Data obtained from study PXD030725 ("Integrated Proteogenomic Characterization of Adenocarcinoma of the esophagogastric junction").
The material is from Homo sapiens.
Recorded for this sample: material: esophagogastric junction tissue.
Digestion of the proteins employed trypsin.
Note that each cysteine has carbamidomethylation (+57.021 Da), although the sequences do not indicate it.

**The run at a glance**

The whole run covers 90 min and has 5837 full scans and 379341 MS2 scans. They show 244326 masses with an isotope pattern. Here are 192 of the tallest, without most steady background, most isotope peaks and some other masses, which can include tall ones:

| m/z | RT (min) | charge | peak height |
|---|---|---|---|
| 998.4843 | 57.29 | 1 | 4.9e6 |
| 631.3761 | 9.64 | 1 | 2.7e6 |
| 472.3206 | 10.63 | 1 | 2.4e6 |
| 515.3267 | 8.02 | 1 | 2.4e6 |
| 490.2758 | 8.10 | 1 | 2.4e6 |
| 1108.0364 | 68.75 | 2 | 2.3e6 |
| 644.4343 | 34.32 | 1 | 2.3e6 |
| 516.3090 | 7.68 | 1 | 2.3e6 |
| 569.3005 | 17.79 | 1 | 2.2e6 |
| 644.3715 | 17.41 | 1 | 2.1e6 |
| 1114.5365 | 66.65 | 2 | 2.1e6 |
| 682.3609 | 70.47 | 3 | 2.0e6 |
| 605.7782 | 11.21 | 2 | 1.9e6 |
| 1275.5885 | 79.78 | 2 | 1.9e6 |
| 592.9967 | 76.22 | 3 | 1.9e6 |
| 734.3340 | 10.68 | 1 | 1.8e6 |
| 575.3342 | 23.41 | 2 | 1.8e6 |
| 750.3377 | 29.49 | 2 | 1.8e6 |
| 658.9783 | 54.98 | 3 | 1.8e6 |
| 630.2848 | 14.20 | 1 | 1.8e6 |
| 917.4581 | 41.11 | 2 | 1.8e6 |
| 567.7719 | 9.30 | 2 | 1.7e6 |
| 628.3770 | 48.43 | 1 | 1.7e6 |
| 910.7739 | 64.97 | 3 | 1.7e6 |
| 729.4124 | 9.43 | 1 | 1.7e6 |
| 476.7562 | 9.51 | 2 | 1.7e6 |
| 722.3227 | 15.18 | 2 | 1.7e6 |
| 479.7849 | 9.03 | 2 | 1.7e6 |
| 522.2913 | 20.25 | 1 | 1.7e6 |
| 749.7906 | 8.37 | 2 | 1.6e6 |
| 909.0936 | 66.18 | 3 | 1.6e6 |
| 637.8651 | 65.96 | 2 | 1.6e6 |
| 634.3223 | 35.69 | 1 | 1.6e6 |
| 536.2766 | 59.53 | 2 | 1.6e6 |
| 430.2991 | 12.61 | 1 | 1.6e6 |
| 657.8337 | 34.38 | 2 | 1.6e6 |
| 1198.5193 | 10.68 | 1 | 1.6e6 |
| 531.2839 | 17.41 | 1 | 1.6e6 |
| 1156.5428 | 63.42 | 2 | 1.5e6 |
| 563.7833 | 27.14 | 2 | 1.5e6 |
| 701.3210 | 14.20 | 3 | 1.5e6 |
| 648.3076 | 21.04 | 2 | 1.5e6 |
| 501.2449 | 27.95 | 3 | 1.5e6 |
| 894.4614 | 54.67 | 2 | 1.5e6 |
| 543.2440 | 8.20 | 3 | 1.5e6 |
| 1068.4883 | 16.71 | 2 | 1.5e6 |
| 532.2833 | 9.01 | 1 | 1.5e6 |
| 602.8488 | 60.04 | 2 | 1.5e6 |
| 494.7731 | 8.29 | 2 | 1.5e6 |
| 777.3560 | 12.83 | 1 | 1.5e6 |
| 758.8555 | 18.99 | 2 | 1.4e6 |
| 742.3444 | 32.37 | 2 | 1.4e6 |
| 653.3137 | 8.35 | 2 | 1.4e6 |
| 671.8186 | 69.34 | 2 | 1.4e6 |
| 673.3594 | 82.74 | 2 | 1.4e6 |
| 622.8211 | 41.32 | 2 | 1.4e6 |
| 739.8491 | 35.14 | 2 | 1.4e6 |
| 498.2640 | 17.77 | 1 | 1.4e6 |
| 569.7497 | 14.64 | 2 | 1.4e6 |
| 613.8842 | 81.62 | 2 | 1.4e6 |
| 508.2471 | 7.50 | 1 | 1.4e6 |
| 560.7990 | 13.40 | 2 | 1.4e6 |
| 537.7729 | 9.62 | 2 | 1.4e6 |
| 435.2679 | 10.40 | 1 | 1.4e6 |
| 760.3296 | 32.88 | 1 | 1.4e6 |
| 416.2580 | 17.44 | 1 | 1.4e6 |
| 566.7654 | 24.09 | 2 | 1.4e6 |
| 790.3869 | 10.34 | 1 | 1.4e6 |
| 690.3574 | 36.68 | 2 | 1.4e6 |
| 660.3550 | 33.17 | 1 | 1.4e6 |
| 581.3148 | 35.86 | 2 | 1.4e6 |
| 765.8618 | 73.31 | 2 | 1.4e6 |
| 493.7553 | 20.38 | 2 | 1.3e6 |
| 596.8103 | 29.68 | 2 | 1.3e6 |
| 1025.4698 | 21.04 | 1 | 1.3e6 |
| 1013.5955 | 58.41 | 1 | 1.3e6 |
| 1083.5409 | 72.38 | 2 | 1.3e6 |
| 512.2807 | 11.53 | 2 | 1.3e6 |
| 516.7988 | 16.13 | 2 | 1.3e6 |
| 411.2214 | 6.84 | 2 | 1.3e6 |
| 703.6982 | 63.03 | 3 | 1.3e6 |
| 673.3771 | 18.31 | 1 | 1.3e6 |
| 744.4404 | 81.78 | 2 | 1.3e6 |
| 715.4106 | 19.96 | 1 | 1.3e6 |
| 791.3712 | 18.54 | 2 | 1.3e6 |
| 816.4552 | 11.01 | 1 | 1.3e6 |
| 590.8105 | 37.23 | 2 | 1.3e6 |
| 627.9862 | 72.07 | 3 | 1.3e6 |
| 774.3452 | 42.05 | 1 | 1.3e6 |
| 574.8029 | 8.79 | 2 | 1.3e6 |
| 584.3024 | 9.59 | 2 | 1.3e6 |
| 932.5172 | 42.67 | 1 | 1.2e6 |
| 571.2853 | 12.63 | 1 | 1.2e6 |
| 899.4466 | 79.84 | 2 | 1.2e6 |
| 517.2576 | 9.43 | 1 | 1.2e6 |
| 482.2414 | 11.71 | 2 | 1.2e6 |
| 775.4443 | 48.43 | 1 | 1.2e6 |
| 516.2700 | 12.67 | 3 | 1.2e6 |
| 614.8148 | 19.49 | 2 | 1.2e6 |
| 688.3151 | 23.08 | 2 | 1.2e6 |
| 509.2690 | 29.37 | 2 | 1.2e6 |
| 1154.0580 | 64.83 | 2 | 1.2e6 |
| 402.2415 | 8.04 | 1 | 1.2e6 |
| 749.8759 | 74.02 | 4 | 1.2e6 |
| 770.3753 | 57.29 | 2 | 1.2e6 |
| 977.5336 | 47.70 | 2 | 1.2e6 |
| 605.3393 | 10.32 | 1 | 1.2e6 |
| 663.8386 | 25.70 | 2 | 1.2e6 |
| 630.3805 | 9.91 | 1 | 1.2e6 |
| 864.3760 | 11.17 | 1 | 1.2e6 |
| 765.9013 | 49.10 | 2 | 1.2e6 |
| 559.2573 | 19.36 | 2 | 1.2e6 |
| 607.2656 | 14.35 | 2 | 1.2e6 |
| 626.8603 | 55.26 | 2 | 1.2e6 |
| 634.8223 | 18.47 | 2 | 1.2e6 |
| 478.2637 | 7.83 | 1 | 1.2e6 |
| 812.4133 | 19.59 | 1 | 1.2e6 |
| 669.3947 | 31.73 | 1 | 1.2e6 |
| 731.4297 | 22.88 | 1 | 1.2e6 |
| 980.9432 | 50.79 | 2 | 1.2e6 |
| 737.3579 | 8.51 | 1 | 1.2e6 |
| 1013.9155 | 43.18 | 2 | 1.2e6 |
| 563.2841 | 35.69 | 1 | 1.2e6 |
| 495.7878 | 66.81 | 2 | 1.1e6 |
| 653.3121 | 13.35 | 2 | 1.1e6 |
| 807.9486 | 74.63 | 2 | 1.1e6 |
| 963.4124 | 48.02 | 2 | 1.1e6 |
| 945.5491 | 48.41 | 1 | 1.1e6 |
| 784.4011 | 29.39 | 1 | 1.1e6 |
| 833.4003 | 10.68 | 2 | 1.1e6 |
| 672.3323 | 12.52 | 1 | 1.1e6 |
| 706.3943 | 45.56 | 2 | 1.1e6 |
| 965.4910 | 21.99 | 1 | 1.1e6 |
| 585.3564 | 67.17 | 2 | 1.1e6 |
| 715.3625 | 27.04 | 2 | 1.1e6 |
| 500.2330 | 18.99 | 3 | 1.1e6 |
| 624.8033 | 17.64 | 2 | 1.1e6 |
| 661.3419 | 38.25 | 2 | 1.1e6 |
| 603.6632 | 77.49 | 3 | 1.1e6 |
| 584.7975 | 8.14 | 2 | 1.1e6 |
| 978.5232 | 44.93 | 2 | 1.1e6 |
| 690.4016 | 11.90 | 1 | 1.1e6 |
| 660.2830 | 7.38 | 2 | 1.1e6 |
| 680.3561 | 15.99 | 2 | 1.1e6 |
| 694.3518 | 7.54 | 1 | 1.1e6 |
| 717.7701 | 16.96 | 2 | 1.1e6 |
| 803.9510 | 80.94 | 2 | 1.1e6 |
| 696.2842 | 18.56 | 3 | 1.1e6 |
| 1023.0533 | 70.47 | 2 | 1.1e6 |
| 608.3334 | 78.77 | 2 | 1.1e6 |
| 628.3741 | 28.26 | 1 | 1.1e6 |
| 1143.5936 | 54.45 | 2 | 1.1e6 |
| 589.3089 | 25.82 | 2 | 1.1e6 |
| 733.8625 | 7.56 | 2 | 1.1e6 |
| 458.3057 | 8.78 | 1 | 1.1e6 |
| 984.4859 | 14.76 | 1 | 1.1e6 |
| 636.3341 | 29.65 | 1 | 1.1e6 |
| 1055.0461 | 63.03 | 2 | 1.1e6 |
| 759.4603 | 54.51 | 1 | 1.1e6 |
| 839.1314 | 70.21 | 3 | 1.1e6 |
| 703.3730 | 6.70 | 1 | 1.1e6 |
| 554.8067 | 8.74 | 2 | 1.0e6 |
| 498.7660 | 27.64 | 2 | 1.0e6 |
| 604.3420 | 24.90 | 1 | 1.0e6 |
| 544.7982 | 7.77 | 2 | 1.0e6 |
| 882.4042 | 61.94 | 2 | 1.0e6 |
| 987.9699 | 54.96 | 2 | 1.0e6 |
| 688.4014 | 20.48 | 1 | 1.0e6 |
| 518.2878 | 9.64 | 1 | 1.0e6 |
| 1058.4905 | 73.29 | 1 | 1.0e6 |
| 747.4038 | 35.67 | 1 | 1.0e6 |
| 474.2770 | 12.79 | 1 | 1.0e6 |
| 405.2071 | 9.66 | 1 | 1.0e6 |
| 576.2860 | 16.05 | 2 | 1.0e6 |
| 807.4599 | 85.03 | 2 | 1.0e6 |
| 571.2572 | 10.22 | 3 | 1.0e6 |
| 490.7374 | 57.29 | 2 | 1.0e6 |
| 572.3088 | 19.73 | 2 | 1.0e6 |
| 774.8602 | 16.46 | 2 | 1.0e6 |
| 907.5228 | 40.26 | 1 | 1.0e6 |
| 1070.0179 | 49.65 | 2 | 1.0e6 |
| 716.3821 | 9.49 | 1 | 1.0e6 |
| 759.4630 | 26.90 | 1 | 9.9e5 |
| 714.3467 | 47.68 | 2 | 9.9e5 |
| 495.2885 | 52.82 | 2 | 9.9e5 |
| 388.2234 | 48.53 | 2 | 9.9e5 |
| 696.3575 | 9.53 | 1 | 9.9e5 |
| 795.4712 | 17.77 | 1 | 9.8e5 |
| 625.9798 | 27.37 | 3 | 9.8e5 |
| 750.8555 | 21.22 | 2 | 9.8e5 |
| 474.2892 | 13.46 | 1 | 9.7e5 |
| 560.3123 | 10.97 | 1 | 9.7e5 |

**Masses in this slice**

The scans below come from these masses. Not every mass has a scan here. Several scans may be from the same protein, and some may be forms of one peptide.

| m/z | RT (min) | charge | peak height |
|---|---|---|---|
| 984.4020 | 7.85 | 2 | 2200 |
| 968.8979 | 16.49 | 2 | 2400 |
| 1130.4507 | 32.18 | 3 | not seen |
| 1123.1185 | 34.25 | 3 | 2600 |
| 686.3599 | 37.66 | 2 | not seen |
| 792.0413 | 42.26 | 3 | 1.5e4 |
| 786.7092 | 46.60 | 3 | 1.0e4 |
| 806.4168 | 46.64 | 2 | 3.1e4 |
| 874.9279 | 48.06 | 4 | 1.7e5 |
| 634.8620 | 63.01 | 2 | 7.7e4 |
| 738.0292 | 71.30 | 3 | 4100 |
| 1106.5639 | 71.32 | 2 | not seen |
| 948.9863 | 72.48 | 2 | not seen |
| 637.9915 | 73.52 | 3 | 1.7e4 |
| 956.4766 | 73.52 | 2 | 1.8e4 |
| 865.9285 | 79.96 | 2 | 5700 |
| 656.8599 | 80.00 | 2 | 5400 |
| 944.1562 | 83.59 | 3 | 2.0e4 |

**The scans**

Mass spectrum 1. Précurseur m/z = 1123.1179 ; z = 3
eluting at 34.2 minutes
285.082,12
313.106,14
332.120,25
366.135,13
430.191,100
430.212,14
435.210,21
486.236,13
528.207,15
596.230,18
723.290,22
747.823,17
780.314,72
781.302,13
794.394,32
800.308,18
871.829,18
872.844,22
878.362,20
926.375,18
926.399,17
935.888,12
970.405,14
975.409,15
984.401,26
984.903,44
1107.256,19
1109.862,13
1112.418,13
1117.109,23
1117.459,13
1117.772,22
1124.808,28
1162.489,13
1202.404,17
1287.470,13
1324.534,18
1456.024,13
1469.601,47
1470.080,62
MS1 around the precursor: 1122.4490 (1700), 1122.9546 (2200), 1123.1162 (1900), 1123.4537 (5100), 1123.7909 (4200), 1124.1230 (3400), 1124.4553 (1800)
Ions assigned: 435.210 (y3 +QCK), 723.290 (y5 +QC), 780.314 (y6 +G), 935.888 (y17^2), 984.401 (y18^2 +P), 1287.470 (y23^2), 1469.601 (y27^2), 430.191 (b4), 794.394 (b8), 975.409 (y18-H2O^2), 1117.109 (p-H2O^3), 1117.459 (p-NH3^3), 984.903 (y18^2 M+1)
Proposed peptide: DSQVPGPIGCNCDPQGSVSSQCDAAGQCQCK
Est. probability: 60%

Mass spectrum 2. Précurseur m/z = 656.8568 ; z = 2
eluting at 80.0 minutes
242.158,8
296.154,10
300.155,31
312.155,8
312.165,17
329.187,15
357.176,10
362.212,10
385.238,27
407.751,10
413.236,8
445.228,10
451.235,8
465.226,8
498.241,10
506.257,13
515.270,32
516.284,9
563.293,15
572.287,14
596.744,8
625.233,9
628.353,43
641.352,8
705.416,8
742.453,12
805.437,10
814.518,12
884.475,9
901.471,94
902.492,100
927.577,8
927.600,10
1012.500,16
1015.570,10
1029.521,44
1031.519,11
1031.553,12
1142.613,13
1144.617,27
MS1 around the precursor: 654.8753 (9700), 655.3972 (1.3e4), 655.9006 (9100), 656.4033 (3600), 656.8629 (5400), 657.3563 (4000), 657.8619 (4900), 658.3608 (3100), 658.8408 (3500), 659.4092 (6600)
Ions assigned: 329.187 (y3 +GPR), 515.270 (y4 +W), 628.353 (y5 +L), 901.471 (y7 +CL), 451.235 (y7^2), 1029.521 (y8 +Q), 1142.613 (y9 +L), 572.287 (b5), 312.165 (y3-NH3), 498.241 (y4-NH3), 1012.500 (y8-NH3), 563.293 (y9-NH3^2)
Proposed peptide: GILQCLLWGPR
Est. probability: 99%

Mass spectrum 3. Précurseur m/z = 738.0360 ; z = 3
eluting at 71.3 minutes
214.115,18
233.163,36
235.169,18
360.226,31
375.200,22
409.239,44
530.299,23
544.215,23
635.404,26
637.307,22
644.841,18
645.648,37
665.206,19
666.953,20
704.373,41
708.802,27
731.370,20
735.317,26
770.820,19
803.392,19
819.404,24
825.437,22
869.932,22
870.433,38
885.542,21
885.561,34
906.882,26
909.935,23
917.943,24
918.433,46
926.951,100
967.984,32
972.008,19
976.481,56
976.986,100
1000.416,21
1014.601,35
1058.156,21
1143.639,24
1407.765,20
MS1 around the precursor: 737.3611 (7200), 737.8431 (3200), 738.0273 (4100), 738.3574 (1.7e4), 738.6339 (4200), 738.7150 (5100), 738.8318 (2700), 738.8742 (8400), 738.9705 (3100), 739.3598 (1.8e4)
Ions assigned: 409.239 (y3 +VYK), 635.404 (y5 +LI), 885.561 (y7 +LH), 1014.601 (y8 +E), 1143.639 (y9 +E), 1407.765 (y11 +TY), 704.373 (y11^2), 819.404 (y13^2 +DD), 869.932 (y14^2 +T), 926.951 (y15^2 +N), 976.481 (y16^2 +V), 360.226 (b3 +IFV), 644.841 (y10-H2O^2), 917.943 (y15-H2O^2), 918.433 (y15-NH3^2), 967.984 (y16-NH3^2), 233.163 (a2), 870.433 (y14^2 M+1), 976.986 (y16^2 M+1)
Proposed peptide: IFVNTDDTYEELHLIVYK
Est. probability: 99%

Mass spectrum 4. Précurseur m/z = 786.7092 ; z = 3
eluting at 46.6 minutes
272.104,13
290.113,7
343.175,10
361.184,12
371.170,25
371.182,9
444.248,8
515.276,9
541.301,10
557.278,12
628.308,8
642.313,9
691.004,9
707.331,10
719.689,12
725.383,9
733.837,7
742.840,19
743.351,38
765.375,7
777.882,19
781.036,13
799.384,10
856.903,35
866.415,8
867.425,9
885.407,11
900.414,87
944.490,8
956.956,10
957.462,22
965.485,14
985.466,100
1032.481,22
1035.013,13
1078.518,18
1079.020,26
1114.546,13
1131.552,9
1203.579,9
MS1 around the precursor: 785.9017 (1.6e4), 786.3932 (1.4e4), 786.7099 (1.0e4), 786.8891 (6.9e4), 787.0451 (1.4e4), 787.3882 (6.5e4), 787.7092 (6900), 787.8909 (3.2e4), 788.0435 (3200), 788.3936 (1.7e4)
Ions assigned: 557.278 (y5), 628.308 (y6 +A), 765.375 (y7 +H), 866.415 (y8 +T), 965.485 (y9 +V), 707.331 (y13^2), 742.840 (y14^2 +A), 799.384 (y15^2 +I), 856.903 (y16^2 +D), 900.414 (y17^2 +S), 956.956 (y18^2 +L), 985.466 (y19^2 +G), 1035.013 (y20^2 +V), 1078.518 (y21^2 +S), 290.113 (b3 +MAS), 733.837 (y14-H2O^2), 272.104 (b3-H2O), 371.170 (b4-H2O), 743.351 (b8-H2O), 781.036 (p-NH3^3), 867.425 (y8 M+1), 1079.020 (y21^2 M+1)
Proposed peptide: MASVGLSDIAMDTTVTHATSHGR
Est. probability: 99%

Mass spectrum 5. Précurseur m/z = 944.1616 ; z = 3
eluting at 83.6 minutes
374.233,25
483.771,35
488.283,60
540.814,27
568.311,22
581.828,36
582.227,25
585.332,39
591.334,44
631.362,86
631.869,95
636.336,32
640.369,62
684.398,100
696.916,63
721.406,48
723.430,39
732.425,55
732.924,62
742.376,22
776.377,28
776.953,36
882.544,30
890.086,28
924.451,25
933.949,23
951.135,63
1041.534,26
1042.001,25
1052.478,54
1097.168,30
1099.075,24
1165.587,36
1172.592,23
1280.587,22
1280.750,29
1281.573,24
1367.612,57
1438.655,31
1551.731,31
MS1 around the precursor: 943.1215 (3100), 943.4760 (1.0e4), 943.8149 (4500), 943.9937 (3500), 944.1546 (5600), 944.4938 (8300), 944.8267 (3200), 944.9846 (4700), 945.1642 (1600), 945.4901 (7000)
Ions assigned: 374.233 (y3 +INK), 488.283 (y4 +N), 1052.478 (y8), 1165.587 (y9 +I), 1280.587 (y10 +D), 1367.612 (y11 +S), 1438.655 (y12 +A), 1551.731 (y13 +L), 776.377 (y13^2), 585.332 (b5), 684.398 (b6 +V), 483.771 (b9^2 +GPQ), 640.369 (b12^2 +LTV), 696.916 (b13^2 +L), 732.425 (b14^2 +A), 924.451 (y16-NH3^2), 568.311 (b5-NH3), 581.828 (b11-H2O^2), 631.362 (b12-H2O^2), 631.869 (b12-NH3^2), 723.430 (b14-H2O^2), 732.924 (b14^2 M+1)
Proposed peptide: RLDSIVGPQLTVLASDICEQFNINK
Est. probability: 90%

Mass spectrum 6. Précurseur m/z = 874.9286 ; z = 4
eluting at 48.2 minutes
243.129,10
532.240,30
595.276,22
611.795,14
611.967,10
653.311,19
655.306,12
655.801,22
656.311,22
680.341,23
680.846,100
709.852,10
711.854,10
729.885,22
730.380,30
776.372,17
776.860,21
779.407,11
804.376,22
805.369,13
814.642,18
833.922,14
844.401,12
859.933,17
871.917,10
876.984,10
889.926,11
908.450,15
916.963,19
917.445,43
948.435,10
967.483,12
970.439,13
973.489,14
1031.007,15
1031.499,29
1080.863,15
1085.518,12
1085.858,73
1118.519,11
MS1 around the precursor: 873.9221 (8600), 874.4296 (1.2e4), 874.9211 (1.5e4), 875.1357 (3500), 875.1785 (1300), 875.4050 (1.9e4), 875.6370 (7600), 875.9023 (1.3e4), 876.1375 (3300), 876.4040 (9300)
Ions assigned: none
Proposed peptide: no peptide assigned

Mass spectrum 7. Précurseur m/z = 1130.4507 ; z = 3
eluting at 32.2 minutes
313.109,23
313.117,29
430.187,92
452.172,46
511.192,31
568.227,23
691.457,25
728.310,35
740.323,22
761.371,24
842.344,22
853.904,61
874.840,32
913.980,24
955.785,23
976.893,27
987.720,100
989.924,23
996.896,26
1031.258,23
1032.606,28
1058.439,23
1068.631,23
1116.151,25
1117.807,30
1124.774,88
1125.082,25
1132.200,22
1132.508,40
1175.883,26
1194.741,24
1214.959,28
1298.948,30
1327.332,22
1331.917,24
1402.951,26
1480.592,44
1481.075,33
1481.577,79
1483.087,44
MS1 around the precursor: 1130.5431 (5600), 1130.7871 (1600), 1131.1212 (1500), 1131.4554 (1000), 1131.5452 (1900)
Ions assigned: none
Proposed peptide: not identified

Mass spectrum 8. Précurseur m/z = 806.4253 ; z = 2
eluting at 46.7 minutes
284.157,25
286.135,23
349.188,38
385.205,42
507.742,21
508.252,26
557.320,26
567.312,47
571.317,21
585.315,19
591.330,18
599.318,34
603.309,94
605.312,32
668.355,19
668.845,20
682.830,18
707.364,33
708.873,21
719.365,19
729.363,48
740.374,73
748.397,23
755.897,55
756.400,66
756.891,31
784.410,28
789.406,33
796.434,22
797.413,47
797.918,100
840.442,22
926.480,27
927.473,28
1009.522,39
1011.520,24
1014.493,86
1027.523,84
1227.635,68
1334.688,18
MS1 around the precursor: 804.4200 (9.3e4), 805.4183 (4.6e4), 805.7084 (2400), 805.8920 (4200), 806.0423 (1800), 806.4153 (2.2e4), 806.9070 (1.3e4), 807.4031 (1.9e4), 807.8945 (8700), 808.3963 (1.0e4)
Ions assigned: 603.309 (y5), 740.374 (y6 +H), 926.480 (y8 +SV), 1027.523 (y9 +T), 1227.635 (y11 +SL), 707.364 (y13^2 +SV), 755.897 (y14^2 +P), 286.135 (b3 +TPS), 385.205 (b4 +V), 585.315 (b6 +SL), 1009.522 (b10), 1334.688 (b13 +PDL), 605.312 (y11-H2O^2), 567.312 (b6-H2O), 668.355 (b7-H2O), 797.413 (p-H2O^2), 797.918 (p-NH3^2), 284.157 (internal PSV), 756.400 (y14^2 M+1)
Proposed peptide: TPSVSLTSVHPDLMK
Est. probability: 99%

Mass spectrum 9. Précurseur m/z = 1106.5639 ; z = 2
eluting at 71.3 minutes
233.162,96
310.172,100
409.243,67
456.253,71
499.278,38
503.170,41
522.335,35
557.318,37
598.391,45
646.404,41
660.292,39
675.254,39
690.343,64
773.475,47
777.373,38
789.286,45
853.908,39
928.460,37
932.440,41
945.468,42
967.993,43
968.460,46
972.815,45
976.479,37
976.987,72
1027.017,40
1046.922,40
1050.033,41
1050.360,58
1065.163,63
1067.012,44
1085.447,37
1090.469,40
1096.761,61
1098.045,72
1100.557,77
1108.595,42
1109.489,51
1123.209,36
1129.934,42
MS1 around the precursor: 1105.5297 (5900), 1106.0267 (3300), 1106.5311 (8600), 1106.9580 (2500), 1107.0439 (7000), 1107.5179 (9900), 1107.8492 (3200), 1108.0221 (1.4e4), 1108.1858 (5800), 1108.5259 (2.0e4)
Ions assigned: 310.172 (y2 +YK), 409.243 (y3 +V), 522.335 (y4 +I), 976.479 (y16^2), 1050.033 (y17^2 +F), 690.343 (b6), 456.253 (b4-H2O), 557.318 (b5-H2O), 233.162 (a2), 1098.045 (p-NH3^2), 976.987 (y16^2 M+1)
Proposed peptide: IFVNTDDTYEELHLIVYK
Est. probability: 65%
Next best: IYIHSYNTATIFHELVYK (confidence 20%)
The evidence is split between these peptides.

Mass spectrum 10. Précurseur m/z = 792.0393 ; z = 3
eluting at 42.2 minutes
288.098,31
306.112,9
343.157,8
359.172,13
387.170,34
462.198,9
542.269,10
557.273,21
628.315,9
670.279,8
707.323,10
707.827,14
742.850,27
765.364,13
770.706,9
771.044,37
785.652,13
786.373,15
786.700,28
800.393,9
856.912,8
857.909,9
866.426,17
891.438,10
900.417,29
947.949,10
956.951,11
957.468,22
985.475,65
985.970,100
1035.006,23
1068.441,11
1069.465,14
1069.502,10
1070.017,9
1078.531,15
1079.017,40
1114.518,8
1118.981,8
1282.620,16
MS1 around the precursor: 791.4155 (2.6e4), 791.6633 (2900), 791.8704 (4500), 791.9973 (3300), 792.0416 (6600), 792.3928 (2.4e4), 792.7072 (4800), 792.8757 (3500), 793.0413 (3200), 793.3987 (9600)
Compared with scan 4, the neutral mass is about 15.99 Da heavier. The peaks in common include scan 4's y13^2, y14^2, y16^2, y17^2, y18^2, y19^2, y20^2 and y21^2. Moved by the same mass: scan 4's b3 to 306.112.
Ions assigned: 557.273 (y5), 628.315 (y6 +A), 765.364 (y7 +H), 866.426 (y8 +T), 1282.620 (y12), 707.323 (y13^2 +M), 742.850 (y14^2 +A), 856.912 (y16^2 +DI), 900.417 (y17^2 +S), 956.951 (y18^2 +L), 985.475 (y19^2 +G), 1035.006 (y20^2 +V), 1078.531 (y21^2 +S), 306.112 (b3 +M[Oxidation]AS), 462.198 (b5 +VG), 947.949 (y18-H2O^2), 1069.502 (y21-H2O^2), 1070.017 (y21-NH3^2), 288.098 (b3-H2O), 387.170 (b4-H2O), 770.706 (p-CH4SO^3), 786.373 (p-NH3^3), 707.827 (y13^2 M+1), 985.970 (y19^2 M+1)
Proposed peptide: M[Oxidation]ASVGLSDIAMDTTVTHATSHGR
Est. probability: 99%

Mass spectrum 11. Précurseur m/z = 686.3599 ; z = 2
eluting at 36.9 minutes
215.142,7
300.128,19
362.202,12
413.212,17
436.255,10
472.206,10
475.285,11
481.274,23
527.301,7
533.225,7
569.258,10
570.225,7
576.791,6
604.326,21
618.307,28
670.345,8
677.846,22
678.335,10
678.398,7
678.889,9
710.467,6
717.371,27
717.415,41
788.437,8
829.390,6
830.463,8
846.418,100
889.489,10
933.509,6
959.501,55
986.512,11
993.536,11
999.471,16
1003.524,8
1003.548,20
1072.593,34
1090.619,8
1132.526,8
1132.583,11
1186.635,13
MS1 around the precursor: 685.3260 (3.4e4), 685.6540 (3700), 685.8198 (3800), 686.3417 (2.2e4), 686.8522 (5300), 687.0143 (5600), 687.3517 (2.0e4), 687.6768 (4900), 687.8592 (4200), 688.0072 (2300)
Ions assigned: 618.307 (y5), 717.371 (y6 +V), 846.418 (y7 +E), 959.501 (y8 +I), 1072.593 (y9 +L), 1186.635 (y10 +N), 300.128 (b3 +NAN), 413.212 (b4 +L), 829.390 (y7-NH3), 677.846 (p-NH3^2), 472.206 (internal EVNE)
Proposed peptide: NANLIEVNEEVK
Est. probability: 99%

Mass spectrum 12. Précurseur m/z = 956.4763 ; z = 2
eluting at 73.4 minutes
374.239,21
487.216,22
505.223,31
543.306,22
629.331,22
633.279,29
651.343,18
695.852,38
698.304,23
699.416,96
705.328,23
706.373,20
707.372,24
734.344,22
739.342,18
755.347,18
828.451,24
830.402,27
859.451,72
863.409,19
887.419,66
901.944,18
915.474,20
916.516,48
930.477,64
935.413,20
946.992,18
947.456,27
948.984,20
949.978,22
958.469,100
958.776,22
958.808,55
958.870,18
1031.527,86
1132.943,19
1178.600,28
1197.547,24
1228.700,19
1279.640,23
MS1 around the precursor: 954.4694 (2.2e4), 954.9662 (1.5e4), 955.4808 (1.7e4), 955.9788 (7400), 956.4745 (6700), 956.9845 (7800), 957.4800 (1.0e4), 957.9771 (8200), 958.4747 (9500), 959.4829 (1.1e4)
Ions assigned: 699.416 (y6), 859.451 (y7 +C), 930.477 (y8 +A), 1031.527 (y9 +T), 1178.600 (y10 +F), 1279.640 (y11 +T), 505.223 (b4), 633.279 (b5 +Q), 734.344 (b6 +T), 695.852 (y12-NH3^2), 487.216 (b4-H2O), 863.409 (b7-H2O), 947.456 (p-H2O^2)
Proposed peptide: EDLFQTFTACPSLVQR
Est. probability: 90%

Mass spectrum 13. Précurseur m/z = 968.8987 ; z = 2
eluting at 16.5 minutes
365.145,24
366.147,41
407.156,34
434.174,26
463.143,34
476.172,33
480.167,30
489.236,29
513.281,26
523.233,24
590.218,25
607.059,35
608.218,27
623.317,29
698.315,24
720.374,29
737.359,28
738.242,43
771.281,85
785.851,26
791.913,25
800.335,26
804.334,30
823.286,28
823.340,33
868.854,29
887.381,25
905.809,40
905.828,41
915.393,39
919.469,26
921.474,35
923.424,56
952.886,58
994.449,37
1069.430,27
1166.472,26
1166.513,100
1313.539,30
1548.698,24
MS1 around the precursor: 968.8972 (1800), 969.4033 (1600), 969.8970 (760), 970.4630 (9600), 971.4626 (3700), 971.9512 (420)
Ions assigned: 623.317 (y5), 737.359 (y6 +N), 923.424 (y8 +GE), 994.449 (y9 +A), 1166.513 (y11 +GD), 365.145 (b3 +SNY), 480.167 (b4 +D), 771.281 (b6 +QY), 463.143 (b4-NH3), 590.218 (b5-H2O), 407.156 (internal YDQ)
Proposed peptide: SNYDQYGDAGENQGYQK
Est. probability: 90%

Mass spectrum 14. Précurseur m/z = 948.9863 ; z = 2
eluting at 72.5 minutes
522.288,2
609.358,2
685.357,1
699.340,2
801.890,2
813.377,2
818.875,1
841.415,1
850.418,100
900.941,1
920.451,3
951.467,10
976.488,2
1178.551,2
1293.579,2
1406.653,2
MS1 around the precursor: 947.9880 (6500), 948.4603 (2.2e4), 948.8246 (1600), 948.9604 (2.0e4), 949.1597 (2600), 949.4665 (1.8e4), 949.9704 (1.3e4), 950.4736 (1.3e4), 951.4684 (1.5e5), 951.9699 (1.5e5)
Ions assigned: 699.340 (y6), 813.377 (y7 +N)
Proposed peptide: GLQQLASCLLNPNPSER
Est. probability: 60%

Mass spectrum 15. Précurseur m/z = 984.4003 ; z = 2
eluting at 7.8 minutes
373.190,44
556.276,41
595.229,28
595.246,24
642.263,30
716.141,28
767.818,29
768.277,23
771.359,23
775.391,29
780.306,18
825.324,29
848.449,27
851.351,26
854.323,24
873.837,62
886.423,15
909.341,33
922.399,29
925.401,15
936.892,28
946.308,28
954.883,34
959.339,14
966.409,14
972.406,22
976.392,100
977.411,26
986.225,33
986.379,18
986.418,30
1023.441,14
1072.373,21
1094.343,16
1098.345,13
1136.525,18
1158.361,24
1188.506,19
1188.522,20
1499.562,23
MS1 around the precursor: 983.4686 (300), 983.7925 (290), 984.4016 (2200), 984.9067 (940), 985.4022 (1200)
Ions assigned: 595.229 (y4), 780.306 (y6 +GQ), 851.351 (y7 +A), 922.399 (y8 +A), 1499.562 (y13), 556.276 (b6), 771.359 (b8 +SQ), 1188.506 (b12)
Proposed peptide: PQGSVSSQCDAAGQCQCK
Est. probability: 90%

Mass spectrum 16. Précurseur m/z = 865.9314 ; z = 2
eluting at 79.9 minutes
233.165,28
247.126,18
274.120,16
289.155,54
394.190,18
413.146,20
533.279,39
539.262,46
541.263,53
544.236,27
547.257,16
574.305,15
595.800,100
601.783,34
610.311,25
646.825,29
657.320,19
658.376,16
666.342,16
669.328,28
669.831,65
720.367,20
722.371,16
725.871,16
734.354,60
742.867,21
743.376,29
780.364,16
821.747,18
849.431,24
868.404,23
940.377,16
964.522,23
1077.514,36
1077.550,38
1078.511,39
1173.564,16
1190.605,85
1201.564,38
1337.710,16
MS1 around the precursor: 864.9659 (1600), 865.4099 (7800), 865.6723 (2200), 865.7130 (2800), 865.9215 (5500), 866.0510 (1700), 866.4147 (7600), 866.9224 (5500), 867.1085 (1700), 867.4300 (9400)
Ions assigned: 247.126 (y2 +LD), 394.190 (y3 +F), 541.263 (y4 +F), 574.305 (b5), 849.431 (b7 +QF), 1077.514 (b9 +NN), 539.262 (b9^2), 1190.605 (b10 +I), 595.800 (b10^2), 669.328 (b11^2 +F), 742.867 (b12^2 +F), 1173.564 (b10-NH3), 734.354 (b12-NH3^2), 274.120 (internal LC), 1078.511 (b9 M+1)
Proposed peptide: KLCATQFNNIFFLD
Est. probability: 90%

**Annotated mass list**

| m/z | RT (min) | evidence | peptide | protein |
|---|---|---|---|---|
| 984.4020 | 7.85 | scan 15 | PQGSVSSQCDAAGQCQCK | HSPG2 |
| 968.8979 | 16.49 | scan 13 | SNYDQYGDAGENQGYQK | DNAJC16 |
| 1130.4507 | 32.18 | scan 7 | unassigned | - |
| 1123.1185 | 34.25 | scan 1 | DSQVPGPIGCNCDPQGSVSSQCDAAGQCQCK (uncertain) | HSPG2, if the peptide is right |
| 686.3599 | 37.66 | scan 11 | NANLIEVNEEVK | CCZ1 |
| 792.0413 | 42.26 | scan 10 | M[Oxidation]ASVGLSDIAMDTTVTHATSHGR | HSPG2 |
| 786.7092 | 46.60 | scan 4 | MASVGLSDIAMDTTVTHATSHGR | HSPG2 |
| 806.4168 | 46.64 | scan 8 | TPSVSLTSVHPDLMK | CCZ1 |
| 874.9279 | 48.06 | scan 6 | unassigned | - |
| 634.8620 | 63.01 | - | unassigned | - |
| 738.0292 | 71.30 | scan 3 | IFVNTDDTYEELHLIVYK | CCZ1 |
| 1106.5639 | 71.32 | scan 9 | IFVNTDDTYEELHLIVYK (uncertain) | CCZ1, if the peptide is right |
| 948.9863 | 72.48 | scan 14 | GLQQLASCLLNPNPSER (uncertain) | PEAK1, if the peptide is right |
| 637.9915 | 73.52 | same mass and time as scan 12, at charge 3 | EDLFQTFTACPSLVQR | PEAK1 |
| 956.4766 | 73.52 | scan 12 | EDLFQTFTACPSLVQR | PEAK1 |
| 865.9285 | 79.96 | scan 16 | KLCATQFNNIFFLD | CCZ1 |
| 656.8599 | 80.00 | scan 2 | GILQCLLWGPR | PEAK1 |
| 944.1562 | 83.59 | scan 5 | RLDSIVGPQLTVLASDICEQFNINK | CCZ1 |

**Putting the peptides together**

- Scans 2 and 12: 2 peptides of Inactive tyrosine-protein kinase PEAK1 (PEAK1, Q9H792). These scans cover residues 1661-1687 of its 1746 residues. Scan 14 may belong here too.
- Scans 3, 5, 8, 11 and 16: 5 peptides of Vacuolar fusion protein CCZ1 homolog (CCZ1, P86791). These scans cover residues 301-318, 341-365, 397-411 and 457-482 of its 482 residues. Scan 9 may belong here too.
- Scans 4, 10 and 15: 2 peptides of Basement membrane-specific heparan sulfate proteoglycan core protein (HSPG2, P98160). These scans cover residues 702-724 and 1279-1296 of its 4391 residues. Scan 1 may belong here too.